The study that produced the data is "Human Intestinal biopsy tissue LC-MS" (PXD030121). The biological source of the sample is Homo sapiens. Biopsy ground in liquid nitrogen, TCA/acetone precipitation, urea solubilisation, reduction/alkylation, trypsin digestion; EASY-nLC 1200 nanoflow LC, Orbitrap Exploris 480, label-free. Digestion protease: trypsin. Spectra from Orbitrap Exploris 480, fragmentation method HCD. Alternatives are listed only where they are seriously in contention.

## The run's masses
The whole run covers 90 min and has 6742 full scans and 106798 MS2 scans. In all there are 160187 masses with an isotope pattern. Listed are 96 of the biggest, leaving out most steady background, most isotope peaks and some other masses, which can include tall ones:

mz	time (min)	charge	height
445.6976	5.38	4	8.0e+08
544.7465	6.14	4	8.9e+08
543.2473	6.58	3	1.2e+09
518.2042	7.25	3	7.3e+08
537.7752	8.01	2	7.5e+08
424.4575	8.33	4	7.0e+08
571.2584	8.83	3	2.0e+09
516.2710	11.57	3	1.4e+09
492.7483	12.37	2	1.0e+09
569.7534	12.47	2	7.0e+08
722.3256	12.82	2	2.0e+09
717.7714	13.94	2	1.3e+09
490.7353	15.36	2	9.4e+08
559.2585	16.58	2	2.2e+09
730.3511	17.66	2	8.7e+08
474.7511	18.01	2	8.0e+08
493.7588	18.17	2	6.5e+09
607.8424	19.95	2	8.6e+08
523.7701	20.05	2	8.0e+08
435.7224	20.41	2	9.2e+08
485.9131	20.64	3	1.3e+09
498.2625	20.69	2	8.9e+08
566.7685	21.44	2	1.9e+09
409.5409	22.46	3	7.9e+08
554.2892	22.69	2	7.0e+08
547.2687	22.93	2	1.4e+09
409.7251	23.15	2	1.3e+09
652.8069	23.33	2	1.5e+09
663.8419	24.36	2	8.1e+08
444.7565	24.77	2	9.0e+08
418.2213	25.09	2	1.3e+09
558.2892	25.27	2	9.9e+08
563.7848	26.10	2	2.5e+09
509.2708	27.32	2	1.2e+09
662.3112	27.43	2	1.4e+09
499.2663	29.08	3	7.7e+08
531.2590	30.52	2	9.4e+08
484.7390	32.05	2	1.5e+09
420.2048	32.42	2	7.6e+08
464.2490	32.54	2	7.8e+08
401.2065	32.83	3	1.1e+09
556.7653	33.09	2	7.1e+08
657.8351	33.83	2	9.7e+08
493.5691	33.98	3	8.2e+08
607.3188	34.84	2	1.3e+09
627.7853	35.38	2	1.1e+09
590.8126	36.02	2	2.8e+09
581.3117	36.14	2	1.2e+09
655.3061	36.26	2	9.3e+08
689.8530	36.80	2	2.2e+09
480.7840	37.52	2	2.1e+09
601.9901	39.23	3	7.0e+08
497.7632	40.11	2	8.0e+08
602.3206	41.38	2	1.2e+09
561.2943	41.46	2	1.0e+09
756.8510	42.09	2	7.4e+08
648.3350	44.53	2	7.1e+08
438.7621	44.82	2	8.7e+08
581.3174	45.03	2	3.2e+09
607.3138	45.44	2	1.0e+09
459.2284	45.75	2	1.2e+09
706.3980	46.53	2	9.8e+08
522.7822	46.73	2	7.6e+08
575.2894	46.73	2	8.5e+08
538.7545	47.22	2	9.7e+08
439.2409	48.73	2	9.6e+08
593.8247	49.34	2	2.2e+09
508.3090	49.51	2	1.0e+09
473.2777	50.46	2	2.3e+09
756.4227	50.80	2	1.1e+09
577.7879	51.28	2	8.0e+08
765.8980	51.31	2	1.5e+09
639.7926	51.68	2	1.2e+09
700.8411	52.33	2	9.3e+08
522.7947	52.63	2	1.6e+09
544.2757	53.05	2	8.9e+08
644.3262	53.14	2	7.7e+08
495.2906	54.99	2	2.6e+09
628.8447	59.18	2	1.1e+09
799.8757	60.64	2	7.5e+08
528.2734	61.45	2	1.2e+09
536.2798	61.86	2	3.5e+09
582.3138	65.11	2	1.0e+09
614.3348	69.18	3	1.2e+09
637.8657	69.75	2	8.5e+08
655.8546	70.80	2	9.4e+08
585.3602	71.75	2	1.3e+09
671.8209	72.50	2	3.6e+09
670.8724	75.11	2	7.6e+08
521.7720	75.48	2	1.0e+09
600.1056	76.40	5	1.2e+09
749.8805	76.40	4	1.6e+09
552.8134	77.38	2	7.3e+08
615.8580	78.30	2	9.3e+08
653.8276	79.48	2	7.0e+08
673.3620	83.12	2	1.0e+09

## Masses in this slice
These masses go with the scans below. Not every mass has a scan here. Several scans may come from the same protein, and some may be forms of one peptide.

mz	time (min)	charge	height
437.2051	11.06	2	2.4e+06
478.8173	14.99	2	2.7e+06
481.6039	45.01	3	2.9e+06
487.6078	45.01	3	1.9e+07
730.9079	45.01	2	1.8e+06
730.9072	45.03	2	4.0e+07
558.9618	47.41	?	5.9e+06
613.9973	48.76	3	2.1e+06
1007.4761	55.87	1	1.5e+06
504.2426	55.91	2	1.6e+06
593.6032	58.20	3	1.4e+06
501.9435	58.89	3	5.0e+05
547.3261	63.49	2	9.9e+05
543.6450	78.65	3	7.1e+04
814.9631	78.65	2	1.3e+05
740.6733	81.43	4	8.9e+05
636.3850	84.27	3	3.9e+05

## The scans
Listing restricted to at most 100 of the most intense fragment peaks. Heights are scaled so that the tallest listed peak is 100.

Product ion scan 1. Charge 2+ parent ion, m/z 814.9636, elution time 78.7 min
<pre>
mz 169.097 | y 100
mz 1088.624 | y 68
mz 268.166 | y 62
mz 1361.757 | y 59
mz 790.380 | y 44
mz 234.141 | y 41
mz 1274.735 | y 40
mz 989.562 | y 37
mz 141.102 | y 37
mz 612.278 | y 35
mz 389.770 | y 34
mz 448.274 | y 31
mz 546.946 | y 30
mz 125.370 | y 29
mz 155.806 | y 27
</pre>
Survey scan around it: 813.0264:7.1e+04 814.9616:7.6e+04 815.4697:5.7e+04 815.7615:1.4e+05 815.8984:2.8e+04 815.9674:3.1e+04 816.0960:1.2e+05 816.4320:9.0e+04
Interpretation: PAVSSVVNSIQVLTSK [90%]
Assigned peaks: a2 at 141.102; b2 at 169.097; y2 at 234.141; b3 at 268.166; y4 at 448.274; y9 at 989.562; y10 at 1088.624; y12 at 1274.735; y13 at 1361.757

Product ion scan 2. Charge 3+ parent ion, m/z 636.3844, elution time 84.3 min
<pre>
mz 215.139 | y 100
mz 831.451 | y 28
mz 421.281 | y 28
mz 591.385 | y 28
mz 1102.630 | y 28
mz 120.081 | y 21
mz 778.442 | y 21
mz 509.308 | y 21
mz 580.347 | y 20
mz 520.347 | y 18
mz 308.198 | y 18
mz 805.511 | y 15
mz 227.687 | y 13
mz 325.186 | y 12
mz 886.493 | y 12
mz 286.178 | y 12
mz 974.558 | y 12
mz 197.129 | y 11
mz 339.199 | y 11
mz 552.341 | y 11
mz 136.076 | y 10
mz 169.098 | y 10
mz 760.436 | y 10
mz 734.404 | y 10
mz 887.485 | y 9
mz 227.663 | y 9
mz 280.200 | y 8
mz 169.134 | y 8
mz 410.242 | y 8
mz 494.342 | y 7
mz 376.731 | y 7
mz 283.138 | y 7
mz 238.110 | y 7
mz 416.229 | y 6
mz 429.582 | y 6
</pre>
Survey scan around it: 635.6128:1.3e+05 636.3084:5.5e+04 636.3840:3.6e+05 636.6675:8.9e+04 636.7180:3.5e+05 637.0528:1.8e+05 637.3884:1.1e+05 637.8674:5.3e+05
Interpretation: APAVAVAPTPVQPPIIVAPV [99%]
Assigned peaks: b2 at 169.098; y2-18 at 197.129; y2 at 215.139; y3 at 286.178; int PPI at 308.198; int PVQ at 325.186; b4 at 339.199; b5 at 410.242; int PPII at 421.281; b6 at 509.308; int PPIIV at 520.347; b7 at 580.347; int PPIIVA at 591.385; b9-18 at 760.436; b9 at 778.442; y8 at 805.511; b11 at 974.558; b12 at 1102.630

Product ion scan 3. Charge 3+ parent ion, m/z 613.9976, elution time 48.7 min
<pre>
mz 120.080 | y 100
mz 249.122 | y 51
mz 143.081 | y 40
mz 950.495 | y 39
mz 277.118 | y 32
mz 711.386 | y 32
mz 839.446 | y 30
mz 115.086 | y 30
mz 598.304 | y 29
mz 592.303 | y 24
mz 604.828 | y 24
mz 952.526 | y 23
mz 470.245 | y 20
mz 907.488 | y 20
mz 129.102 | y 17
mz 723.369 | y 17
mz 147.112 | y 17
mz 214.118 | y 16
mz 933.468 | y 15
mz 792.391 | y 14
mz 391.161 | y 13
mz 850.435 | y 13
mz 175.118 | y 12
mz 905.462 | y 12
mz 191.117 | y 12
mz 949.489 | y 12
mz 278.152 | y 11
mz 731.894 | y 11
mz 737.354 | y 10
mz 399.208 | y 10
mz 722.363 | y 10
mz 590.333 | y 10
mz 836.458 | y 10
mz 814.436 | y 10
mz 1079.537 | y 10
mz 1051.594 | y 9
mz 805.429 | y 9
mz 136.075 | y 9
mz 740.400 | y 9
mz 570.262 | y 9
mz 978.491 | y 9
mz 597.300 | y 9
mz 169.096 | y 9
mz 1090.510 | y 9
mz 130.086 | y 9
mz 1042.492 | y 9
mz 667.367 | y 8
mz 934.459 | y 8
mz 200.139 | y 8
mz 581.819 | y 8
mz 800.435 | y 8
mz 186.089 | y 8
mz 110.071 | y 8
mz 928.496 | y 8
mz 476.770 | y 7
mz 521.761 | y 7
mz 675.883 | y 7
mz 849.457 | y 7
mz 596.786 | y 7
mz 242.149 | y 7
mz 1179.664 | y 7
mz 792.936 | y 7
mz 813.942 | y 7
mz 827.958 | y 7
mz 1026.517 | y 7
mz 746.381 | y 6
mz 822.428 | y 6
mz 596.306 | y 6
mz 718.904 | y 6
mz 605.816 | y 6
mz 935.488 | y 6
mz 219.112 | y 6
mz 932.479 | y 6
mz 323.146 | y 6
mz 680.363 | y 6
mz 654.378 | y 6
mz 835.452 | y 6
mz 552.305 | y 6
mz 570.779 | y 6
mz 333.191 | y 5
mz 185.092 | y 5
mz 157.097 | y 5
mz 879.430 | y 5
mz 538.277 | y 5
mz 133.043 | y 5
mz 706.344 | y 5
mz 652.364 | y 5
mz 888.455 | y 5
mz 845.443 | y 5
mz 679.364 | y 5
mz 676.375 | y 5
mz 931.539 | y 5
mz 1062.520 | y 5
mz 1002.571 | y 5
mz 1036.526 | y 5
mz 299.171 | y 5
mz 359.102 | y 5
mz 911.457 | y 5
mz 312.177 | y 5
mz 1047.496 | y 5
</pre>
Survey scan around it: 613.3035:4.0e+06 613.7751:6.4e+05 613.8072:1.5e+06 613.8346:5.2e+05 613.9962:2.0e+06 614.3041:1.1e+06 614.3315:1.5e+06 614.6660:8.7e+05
Interpretation: AAAFEK(+43.01)QVLQLQASHR [85%]; another sequence or form [15%]
Assigned peaks: H immonium at 110.071; a2 at 115.086; F immonium at 120.080; b2 at 143.081; y1 at 175.118; b3 at 214.118; y2 at 312.177; y3 at 399.208; y4 at 470.245; y8^2+ at 476.770; y10-17^2+ at 581.819; y10^2+ at 590.333; y5 at 598.304; y11-17^2+ at 667.367; y11^2+ at 675.883; y6 at 711.386; y12-17^2+ at 731.894; y12^2+ at 740.400; y13-17^2+ at 805.429; y13^2+ at 813.942; y7-17 at 822.428; y7 at 839.446; y14^2+ at 849.457; b8 at 888.455; y8 at 952.526; y9 at 1051.594; y10 at 1179.664

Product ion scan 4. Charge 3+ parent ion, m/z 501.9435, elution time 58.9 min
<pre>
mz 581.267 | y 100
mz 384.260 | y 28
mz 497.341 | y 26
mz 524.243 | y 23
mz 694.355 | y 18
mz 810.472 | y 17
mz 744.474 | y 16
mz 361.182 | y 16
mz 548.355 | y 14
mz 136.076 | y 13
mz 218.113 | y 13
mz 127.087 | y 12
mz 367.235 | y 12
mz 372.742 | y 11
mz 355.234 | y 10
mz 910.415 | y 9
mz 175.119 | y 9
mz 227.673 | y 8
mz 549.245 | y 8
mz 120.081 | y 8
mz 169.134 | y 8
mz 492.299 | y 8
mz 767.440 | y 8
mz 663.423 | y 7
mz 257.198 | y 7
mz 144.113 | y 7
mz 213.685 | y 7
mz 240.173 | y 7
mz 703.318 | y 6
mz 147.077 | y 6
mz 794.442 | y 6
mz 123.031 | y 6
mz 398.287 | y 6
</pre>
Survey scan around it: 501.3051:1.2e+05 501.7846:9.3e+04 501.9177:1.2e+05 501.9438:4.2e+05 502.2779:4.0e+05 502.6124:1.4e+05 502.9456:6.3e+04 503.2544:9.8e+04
Interpretation: K(+43.01)LVIPSELGYGER [50%]; (+43.01)-KLVIPSELGYGER [40%]
The site of the modification is ambiguous.
Assigned peaks, assuming the first: Y immonium at 136.076; a1 at 144.113; y1 at 175.119; b4-18^2+ at 240.173; a2 at 257.198; y3 at 361.182; b3-17 at 367.235; b3 at 384.260; b4 at 497.341; y4 at 524.243; y5 at 581.267; b6-18 at 663.423; y6 at 694.355; b7 at 810.472; y8 at 910.415

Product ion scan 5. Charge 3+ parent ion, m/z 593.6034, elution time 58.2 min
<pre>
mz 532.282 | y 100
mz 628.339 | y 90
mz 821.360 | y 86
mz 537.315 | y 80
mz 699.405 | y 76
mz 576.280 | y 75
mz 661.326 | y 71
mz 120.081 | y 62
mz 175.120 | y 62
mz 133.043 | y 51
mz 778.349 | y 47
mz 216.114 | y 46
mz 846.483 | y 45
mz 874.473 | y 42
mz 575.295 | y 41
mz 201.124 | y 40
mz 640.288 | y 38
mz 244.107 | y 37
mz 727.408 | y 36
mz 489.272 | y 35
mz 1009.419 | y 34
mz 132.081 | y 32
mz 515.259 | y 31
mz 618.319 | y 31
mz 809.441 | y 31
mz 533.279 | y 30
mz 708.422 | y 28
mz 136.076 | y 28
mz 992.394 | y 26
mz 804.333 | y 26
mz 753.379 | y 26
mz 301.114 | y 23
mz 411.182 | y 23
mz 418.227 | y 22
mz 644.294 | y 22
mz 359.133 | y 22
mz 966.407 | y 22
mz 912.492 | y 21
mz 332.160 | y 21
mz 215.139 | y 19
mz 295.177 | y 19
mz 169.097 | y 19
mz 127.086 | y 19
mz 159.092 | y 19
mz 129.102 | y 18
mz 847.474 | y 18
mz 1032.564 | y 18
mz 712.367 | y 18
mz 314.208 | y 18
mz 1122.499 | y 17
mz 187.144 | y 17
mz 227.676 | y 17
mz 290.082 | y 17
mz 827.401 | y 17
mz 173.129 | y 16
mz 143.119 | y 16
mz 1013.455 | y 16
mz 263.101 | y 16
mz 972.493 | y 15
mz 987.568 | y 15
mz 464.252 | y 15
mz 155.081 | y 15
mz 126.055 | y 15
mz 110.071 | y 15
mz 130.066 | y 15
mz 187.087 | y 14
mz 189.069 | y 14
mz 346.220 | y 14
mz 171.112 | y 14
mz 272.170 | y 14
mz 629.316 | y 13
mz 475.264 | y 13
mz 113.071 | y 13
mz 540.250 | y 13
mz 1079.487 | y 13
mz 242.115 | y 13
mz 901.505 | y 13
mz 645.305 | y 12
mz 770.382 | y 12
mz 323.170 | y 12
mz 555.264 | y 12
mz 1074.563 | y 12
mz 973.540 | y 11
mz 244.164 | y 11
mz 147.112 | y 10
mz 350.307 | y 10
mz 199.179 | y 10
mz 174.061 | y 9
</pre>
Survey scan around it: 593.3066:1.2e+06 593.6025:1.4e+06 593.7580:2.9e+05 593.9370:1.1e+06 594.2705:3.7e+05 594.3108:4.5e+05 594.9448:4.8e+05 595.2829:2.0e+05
Interpretation: GWDQGLLGMC(+57.02)EGEK(+43.01)R [90%]
Assigned peaks: C(cam) immonium at 133.043; W immonium at 159.092; y1 at 175.120; a2 at 216.114; b2 at 244.107; int DQG at 301.114; y2 at 346.220; b3 at 359.133; y6^2+ at 411.182; y3 at 475.264; y4-17 at 515.259; y4 at 532.282; y5-17 at 644.294; y5 at 661.326; b7 at 770.382; y6-17 at 804.333; y6 at 821.360; b8 at 827.401; y8-17 at 992.394; y8 at 1009.419; y9 at 1122.499

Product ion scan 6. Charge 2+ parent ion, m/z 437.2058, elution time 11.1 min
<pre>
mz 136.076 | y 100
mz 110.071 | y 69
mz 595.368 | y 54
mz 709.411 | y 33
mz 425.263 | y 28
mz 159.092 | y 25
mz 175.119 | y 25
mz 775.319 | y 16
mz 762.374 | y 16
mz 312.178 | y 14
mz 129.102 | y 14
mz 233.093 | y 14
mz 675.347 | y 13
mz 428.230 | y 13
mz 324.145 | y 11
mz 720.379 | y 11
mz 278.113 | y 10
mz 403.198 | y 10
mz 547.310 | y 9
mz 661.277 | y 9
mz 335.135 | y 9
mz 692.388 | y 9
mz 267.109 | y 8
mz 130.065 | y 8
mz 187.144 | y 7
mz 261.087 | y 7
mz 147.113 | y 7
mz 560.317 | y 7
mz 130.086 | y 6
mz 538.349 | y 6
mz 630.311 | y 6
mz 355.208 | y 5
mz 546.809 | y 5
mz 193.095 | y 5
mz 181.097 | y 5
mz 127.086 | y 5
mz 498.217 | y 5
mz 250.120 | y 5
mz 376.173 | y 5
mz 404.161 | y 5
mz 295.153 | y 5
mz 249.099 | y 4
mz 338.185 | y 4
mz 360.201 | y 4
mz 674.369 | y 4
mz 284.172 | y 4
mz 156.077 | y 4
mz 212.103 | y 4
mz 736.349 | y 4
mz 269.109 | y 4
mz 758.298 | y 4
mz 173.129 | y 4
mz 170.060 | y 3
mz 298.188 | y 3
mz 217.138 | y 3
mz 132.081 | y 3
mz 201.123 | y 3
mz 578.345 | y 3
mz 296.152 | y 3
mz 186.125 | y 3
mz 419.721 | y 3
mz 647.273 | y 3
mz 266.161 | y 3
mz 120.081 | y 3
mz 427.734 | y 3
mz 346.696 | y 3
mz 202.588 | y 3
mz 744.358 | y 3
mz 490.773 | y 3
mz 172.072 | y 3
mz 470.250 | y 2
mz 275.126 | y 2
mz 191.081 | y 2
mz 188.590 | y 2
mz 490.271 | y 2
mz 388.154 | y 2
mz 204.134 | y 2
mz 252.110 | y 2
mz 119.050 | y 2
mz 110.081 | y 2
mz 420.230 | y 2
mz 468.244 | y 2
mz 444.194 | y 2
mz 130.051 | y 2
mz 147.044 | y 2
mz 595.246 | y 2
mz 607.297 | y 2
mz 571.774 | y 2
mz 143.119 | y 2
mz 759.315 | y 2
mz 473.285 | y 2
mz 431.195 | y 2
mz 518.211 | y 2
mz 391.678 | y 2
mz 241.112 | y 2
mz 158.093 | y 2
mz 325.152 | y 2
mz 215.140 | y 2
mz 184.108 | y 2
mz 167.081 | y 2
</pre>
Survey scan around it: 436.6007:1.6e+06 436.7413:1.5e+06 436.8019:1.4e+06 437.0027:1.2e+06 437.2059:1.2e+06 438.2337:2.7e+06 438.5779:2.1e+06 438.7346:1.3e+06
Interpretation: HMHYTGK [50%]; another sequence or form [50%]
Assigned peaks: H immonium at 110.071; y1-18 at 129.102; y1-17 at 130.086; Y immonium at 136.076; y1 at 147.113; y2-18 at 186.125; y2 at 204.134; a2 at 241.112; b2 at 269.109; b3-18 at 388.154; y4 at 468.244; y6 at 736.349

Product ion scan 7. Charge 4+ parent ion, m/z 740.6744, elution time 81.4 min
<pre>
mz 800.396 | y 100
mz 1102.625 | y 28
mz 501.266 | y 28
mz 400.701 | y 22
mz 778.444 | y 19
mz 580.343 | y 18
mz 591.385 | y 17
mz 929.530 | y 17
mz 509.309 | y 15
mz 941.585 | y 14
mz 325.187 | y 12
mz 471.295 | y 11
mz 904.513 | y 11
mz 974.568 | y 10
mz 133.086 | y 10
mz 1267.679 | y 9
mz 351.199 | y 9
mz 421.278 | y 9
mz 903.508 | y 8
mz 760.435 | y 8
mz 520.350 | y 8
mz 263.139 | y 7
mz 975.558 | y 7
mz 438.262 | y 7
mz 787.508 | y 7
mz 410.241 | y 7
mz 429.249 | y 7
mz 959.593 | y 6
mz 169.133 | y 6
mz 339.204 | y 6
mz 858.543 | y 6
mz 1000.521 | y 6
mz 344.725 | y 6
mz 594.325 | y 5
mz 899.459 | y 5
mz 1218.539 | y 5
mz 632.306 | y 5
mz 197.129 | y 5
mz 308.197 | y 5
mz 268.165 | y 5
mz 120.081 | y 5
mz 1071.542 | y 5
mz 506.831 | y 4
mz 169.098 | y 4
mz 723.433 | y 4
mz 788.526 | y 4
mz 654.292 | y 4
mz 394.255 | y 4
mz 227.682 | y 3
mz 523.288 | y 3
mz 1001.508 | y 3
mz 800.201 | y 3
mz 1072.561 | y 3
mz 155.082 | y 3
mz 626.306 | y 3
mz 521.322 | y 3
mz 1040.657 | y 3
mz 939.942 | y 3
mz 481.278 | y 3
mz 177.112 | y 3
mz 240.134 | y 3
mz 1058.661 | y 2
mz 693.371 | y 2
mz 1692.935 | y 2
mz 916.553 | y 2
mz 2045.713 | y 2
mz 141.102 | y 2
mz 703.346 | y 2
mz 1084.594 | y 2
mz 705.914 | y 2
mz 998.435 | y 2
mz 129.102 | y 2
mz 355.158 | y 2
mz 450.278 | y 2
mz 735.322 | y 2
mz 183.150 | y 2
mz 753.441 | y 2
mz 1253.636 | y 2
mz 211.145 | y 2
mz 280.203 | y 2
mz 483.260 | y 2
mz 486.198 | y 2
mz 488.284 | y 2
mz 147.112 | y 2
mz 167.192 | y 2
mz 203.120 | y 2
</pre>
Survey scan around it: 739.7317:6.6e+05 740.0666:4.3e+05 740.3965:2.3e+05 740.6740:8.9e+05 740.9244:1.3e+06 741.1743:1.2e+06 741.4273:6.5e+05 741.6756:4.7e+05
Compared with scan 2, this peptide measures about 1052.54 Da heavier. The peaks in common include scan 2's b2, b4, b5, b6, b7, b9, b11 and b12. Shifted by that mass: scan 2's y2 to 1267.679 (y12 here).
Interpretation: APAVAVAPTPVQPPIIVAPVATVPAMPQEK [99%]
Assigned peaks: y1-18 at 129.102; a2 at 141.102; y1 at 147.112; b2 at 169.098; int PV-28 at 169.133; int PI-28 at 183.150; int PV at 197.129; int PI at 211.145; b3 at 240.134; int PAV at 268.165; int PPI at 308.197; int PVQ at 325.187; b4 at 339.204; int PQE at 355.158; y7^2+ at 400.701; b5 at 410.241; int PPII at 421.278; y4-18 at 483.260; int MPQE at 486.198; y4 at 501.266; b6 at 509.309; int PPIIV at 520.350; int PTPVQ at 523.288; b7 at 580.343; int PPIIVA at 591.385; y5 at 632.306; int PAMPQE at 654.292; y6 at 703.346; b9-18 at 760.435; b9 at 778.444; y7 at 800.396; y8 at 899.459; y18^2+ at 929.530; b11 at 974.568; y9 at 1000.521; y10 at 1071.542; b12 at 1102.625; y12 at 1267.679

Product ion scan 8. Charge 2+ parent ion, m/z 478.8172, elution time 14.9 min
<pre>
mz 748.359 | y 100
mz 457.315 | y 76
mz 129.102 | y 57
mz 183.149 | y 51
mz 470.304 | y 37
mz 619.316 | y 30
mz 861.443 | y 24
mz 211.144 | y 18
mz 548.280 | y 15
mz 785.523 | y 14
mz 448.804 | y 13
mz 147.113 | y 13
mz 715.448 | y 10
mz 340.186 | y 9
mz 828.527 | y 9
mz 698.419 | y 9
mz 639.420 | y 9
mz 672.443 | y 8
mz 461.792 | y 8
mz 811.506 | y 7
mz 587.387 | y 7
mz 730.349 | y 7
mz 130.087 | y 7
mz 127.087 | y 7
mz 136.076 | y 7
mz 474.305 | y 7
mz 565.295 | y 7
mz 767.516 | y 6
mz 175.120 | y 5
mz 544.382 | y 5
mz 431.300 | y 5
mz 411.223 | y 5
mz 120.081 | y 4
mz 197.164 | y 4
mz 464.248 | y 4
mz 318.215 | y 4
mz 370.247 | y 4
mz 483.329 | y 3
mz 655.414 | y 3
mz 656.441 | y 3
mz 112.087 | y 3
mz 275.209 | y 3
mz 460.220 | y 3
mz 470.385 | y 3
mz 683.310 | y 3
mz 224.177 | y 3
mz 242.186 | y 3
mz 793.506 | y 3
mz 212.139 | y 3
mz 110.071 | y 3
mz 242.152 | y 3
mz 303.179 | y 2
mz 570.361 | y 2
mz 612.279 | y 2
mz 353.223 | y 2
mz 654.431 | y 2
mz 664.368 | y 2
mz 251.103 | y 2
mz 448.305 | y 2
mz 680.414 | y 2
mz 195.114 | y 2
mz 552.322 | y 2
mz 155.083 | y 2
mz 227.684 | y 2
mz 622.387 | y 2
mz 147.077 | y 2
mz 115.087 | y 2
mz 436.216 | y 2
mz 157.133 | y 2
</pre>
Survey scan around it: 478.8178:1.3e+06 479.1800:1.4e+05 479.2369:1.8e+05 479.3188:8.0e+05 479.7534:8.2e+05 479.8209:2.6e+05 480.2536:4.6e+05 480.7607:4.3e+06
Interpretation: KLQIGVK(+43.01)K [90%]
Assigned peaks: y1-18 at 129.102; y1-17 at 130.087; y1 at 147.113; b2-18 at 224.177; b2 at 242.186; y2 at 318.215; b3-17 at 353.223; b3 at 370.247; precursor-17^2+ at 470.304; y4 at 474.305; b4 at 483.329; y5-17 at 570.361; y5 at 587.387; b6-17 at 622.387; b6 at 639.420; y6-17 at 698.419; y6 at 715.448; y7-17 at 811.506; y7 at 828.527

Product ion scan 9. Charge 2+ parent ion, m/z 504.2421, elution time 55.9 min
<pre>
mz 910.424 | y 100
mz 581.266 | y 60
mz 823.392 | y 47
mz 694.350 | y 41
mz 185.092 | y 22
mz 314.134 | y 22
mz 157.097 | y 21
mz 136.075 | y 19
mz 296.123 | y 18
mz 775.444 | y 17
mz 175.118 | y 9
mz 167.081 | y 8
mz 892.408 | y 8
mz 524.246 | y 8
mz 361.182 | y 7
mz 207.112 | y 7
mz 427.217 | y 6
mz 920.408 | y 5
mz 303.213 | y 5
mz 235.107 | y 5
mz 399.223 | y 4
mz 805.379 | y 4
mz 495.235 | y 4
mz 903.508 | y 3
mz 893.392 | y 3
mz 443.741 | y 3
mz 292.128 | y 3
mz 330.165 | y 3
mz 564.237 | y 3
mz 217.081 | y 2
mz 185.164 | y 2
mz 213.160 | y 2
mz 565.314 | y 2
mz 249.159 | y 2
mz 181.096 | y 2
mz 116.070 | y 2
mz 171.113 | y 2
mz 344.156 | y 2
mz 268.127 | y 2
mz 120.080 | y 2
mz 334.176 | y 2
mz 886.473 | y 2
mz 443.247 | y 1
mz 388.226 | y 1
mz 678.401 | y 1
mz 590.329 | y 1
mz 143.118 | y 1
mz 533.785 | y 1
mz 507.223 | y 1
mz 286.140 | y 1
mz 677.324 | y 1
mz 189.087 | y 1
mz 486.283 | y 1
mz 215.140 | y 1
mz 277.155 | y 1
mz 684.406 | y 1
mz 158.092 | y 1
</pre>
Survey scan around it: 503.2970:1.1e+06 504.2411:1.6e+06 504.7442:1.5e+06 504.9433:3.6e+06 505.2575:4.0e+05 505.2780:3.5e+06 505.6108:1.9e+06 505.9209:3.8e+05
Interpretation: PSELGYGER [99%]
Assigned peaks: Y immonium at 136.075; int LG-28 at 143.118; a2 at 157.097; y1-17 at 158.092; b2-18 at 167.081; int LG at 171.113; y1 at 175.118; b2 at 185.092; int SE-28 at 189.087; int SE at 217.081; a3 at 286.140; b3-18 at 296.123; b3 at 314.134; int SEL at 330.165; int LGY at 334.176; y3-17 at 344.156; y3 at 361.182; a4 at 399.223; b4 at 427.217; precursor-18^2+ at 495.235; y4-17 at 507.223; y4 at 524.246; y5-17 at 564.237; y5 at 581.266; y6-17 at 677.324; y6 at 694.350; y7-18 at 805.379; y7 at 823.392; y8-18 at 892.408; y8-17 at 893.392; y8 at 910.424

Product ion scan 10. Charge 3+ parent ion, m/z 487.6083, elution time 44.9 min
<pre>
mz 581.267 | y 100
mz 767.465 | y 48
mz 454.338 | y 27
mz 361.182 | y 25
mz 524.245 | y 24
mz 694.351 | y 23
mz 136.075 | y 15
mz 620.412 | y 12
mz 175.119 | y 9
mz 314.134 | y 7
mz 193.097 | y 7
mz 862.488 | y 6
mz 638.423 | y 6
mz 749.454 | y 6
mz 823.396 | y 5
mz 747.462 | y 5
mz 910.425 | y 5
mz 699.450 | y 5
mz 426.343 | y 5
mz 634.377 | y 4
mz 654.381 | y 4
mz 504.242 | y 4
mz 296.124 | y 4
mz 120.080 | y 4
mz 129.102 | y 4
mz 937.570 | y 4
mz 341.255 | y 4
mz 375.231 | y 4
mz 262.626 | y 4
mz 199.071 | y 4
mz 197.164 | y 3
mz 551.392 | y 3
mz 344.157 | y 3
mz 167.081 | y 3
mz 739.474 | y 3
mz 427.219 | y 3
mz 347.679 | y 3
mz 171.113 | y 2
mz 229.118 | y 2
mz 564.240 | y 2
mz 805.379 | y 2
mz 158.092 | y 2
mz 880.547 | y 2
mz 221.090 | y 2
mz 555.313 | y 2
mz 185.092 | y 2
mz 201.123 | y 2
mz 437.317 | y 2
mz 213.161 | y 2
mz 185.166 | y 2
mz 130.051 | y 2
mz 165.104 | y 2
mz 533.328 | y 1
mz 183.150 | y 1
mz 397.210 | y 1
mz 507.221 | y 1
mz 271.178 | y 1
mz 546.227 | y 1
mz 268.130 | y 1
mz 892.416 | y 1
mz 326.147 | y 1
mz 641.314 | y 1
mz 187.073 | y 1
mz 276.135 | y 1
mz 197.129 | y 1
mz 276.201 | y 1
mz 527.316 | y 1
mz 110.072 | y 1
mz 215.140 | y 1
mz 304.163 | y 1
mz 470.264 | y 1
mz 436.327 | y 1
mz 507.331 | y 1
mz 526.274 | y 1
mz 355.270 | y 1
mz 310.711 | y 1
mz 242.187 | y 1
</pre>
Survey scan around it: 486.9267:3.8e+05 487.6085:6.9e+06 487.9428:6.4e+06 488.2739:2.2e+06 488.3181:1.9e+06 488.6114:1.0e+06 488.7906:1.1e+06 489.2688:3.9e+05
Compared with scan 9, the neutral mass is about 453.33 Da heavier. Recurring here: scan 9's y1, y3, y4, y5, y6, y7 and y8. Moved by the same mass: scan 9's b2 to 638.423 (b6 here), b3 to 767.465 (b7 here), b4 to 880.547 (b8 here).
Interpretation: KLVIPSELGYGER [99%]
Assigned peaks: Y immonium at 136.075; y1-17 at 158.092; int PS-18 at 167.081; int LG at 171.113; y1 at 175.119; int PS at 185.092; int LV-28 at 185.166; int GE at 187.073; int GY-28 at 193.097; int LV at 213.161; int GY at 221.090; b2 at 242.187; y4^2+ at 262.626; b5^2+ at 276.201; int PSE-18 at 296.124; y2 at 304.163; b6-18^2+ at 310.711; int PSE at 314.134; b3 at 341.255; y3-17 at 344.157; y6^2+ at 347.679; y3 at 361.182; b7-18^2+ at 375.231; a4 at 426.343; int IPSE at 427.219; b4-18 at 436.327; b4 at 454.338; y9^2+ at 504.242; y4-17 at 507.221; y4 at 524.245; b5 at 551.392; y5-17 at 564.240; y5 at 581.267; b6-18 at 620.412; b6 at 638.423; y6 at 694.351; a7 at 739.474; b7-18 at 749.454; b7 at 767.465; y7-18 at 805.379; y7 at 823.396; b8 at 880.547; y8-18 at 892.416; y8 at 910.425; b9 at 937.570
Likely also present: IDITLSSVK (2+, m/z 488.29): b2 at 229.118; y5 at 533.328; y6 at 634.377; y7 at 747.462; y8 at 862.488

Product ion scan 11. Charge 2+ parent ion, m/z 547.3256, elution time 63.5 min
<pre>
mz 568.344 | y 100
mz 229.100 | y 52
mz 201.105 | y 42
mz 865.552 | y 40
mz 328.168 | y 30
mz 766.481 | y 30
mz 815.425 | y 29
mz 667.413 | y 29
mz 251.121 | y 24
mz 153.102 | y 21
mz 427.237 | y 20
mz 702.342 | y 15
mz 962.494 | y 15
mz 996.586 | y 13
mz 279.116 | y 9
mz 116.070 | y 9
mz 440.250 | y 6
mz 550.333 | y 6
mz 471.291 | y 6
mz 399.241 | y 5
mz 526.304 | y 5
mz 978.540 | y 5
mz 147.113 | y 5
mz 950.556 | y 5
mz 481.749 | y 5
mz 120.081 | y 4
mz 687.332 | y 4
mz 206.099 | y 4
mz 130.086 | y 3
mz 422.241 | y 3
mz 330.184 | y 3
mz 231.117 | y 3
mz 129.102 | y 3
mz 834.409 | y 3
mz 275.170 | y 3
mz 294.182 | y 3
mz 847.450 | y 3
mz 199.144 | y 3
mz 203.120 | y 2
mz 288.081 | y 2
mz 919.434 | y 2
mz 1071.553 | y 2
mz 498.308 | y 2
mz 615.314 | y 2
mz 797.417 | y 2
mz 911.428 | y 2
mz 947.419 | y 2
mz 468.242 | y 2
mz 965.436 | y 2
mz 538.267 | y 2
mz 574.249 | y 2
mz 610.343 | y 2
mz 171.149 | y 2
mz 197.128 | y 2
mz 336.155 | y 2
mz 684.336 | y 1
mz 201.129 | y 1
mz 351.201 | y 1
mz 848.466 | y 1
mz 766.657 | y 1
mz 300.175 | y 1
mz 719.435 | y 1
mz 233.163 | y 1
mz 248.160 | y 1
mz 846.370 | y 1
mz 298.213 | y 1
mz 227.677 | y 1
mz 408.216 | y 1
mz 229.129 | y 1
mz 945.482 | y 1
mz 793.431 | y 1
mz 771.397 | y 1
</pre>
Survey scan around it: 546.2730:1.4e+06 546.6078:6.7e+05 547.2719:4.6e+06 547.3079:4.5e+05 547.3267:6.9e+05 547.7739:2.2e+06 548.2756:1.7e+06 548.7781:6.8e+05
Interpretation: PMVVVPPVGAK [99%]
Assigned peaks: y1-18 at 129.102; y1-17 at 130.086; y1 at 147.113; int VV-28 at 171.149; int VP at 197.128; int VV at 199.144; a2 at 201.105; int MV-28 at 203.120; b2 at 229.100; int MV at 231.117; y3 at 275.170; int VPP at 294.182; int VVV at 298.213; a3 at 300.175; b3 at 328.168; int MVV at 330.184; int PPVG at 351.201; a4 at 399.241; int PPVGA at 422.241; b4 at 427.237; y5 at 471.291; a5 at 498.308; b5 at 526.304; y6 at 568.344; y7 at 667.413; y8 at 766.481; y9 at 865.552; y10 at 996.586

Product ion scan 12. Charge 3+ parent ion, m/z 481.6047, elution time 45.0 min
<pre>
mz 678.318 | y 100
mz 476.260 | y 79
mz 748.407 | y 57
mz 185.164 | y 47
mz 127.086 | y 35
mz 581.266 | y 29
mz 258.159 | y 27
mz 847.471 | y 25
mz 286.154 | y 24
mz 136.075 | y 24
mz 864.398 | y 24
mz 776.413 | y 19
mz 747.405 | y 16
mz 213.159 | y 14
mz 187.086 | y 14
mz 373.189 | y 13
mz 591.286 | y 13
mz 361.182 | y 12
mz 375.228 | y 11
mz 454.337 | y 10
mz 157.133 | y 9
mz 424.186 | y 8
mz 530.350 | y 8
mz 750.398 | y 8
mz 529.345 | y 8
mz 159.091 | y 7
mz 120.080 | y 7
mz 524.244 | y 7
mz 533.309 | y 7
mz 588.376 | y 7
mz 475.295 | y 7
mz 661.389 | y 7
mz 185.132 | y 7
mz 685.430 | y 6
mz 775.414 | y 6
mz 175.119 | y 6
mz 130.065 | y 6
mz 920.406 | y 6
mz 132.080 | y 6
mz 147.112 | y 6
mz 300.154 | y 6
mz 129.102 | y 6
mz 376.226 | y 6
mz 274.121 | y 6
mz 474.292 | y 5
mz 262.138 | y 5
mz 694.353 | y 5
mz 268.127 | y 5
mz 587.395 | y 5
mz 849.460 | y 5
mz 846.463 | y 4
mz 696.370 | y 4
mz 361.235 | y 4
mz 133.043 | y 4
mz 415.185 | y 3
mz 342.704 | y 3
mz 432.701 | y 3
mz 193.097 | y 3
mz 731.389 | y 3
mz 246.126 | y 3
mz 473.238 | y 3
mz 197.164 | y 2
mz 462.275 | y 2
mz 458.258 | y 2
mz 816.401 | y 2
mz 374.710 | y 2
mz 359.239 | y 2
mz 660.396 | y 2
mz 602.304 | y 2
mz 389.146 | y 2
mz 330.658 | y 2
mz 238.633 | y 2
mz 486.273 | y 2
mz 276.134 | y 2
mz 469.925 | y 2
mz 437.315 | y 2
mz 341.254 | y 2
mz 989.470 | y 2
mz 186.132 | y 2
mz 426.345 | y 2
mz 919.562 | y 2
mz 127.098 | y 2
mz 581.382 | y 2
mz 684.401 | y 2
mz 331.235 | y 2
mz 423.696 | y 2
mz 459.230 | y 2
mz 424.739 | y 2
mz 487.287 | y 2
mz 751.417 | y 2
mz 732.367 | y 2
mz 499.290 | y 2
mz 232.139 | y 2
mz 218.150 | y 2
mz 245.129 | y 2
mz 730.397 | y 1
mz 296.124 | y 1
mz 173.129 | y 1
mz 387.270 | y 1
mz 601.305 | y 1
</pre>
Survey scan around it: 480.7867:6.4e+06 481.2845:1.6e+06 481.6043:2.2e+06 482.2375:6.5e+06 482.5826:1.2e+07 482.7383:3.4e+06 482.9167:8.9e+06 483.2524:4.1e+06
Interpretation: KLVIPS(-18.01)ELGYGER [50%]; KLVIPSE(-18.01)LGYGER [40%]
The site of the modification is ambiguous.
Assigned peaks, assuming the first: Y immonium at 136.075; y1 at 175.119; y2-18 at 286.154; b3 at 341.254; y3 at 361.182; b7^2+ at 375.228; a4 at 426.345; b4-17 at 437.315; b4 at 454.337; y4 at 524.244; b10-17^2+ at 533.309; y5 at 581.266; y11^2+ at 601.305; y6 at 694.353; b9 at 919.562; y9 at 989.470

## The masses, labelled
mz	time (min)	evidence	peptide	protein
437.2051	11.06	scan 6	HMHYTGK (uncertain)	FKBP2, if the peptide is right
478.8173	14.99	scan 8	KLQIGVK(+43.01)K	FKBP2
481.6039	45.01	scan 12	KLVIPS(-18.01)ELGYGER (site uncertain)	FKBP2
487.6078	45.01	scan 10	KLVIPSELGYGER	FKBP2
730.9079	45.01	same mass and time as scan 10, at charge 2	KLVIPSELGYGER	FKBP2
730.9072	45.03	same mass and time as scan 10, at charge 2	KLVIPSELGYGER	FKBP2
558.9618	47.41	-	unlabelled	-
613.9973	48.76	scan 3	AAAFEK(+43.01)QVLQLQASHR	RRBP1
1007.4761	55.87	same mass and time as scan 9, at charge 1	PSELGYGER	FKBP2
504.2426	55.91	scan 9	PSELGYGER	FKBP2
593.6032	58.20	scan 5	GWDQGLLGMC(+57.02)EGEK(+43.01)R	FKBP2
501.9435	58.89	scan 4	K(+43.01)LVIPSELGYGER (site uncertain)	FKBP2
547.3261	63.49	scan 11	PMVVVPPVGAK	RRBP1
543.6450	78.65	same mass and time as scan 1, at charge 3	PAVSSVVNSIQVLTSK	RRBP1
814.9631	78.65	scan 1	PAVSSVVNSIQVLTSK	RRBP1
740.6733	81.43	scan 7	APAVAVAPTPVQPPIIVAPVATVPAMPQEK	RRBP1
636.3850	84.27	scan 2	APAVAVAPTPVQPPIIVAPV	RRBP1

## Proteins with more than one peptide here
- Scans 1, 2, 3, 7 and 11: 5 peptides of Ribosome-binding protein 1 (RRBP1, Q9P2E9). These scans cover residues 102-131, 151-166, 178-188 and 859-874 of its 1410 residues.
- Scans 4, 5, 8, 9, 10 and 12: 4 peptides of Peptidyl-prolyl cis-trans isomerase FKBP2 (FKBP2, P26885). These scans cover residues 30-37 and 88-115 of its 142 residues. Scan 6 may belong here too.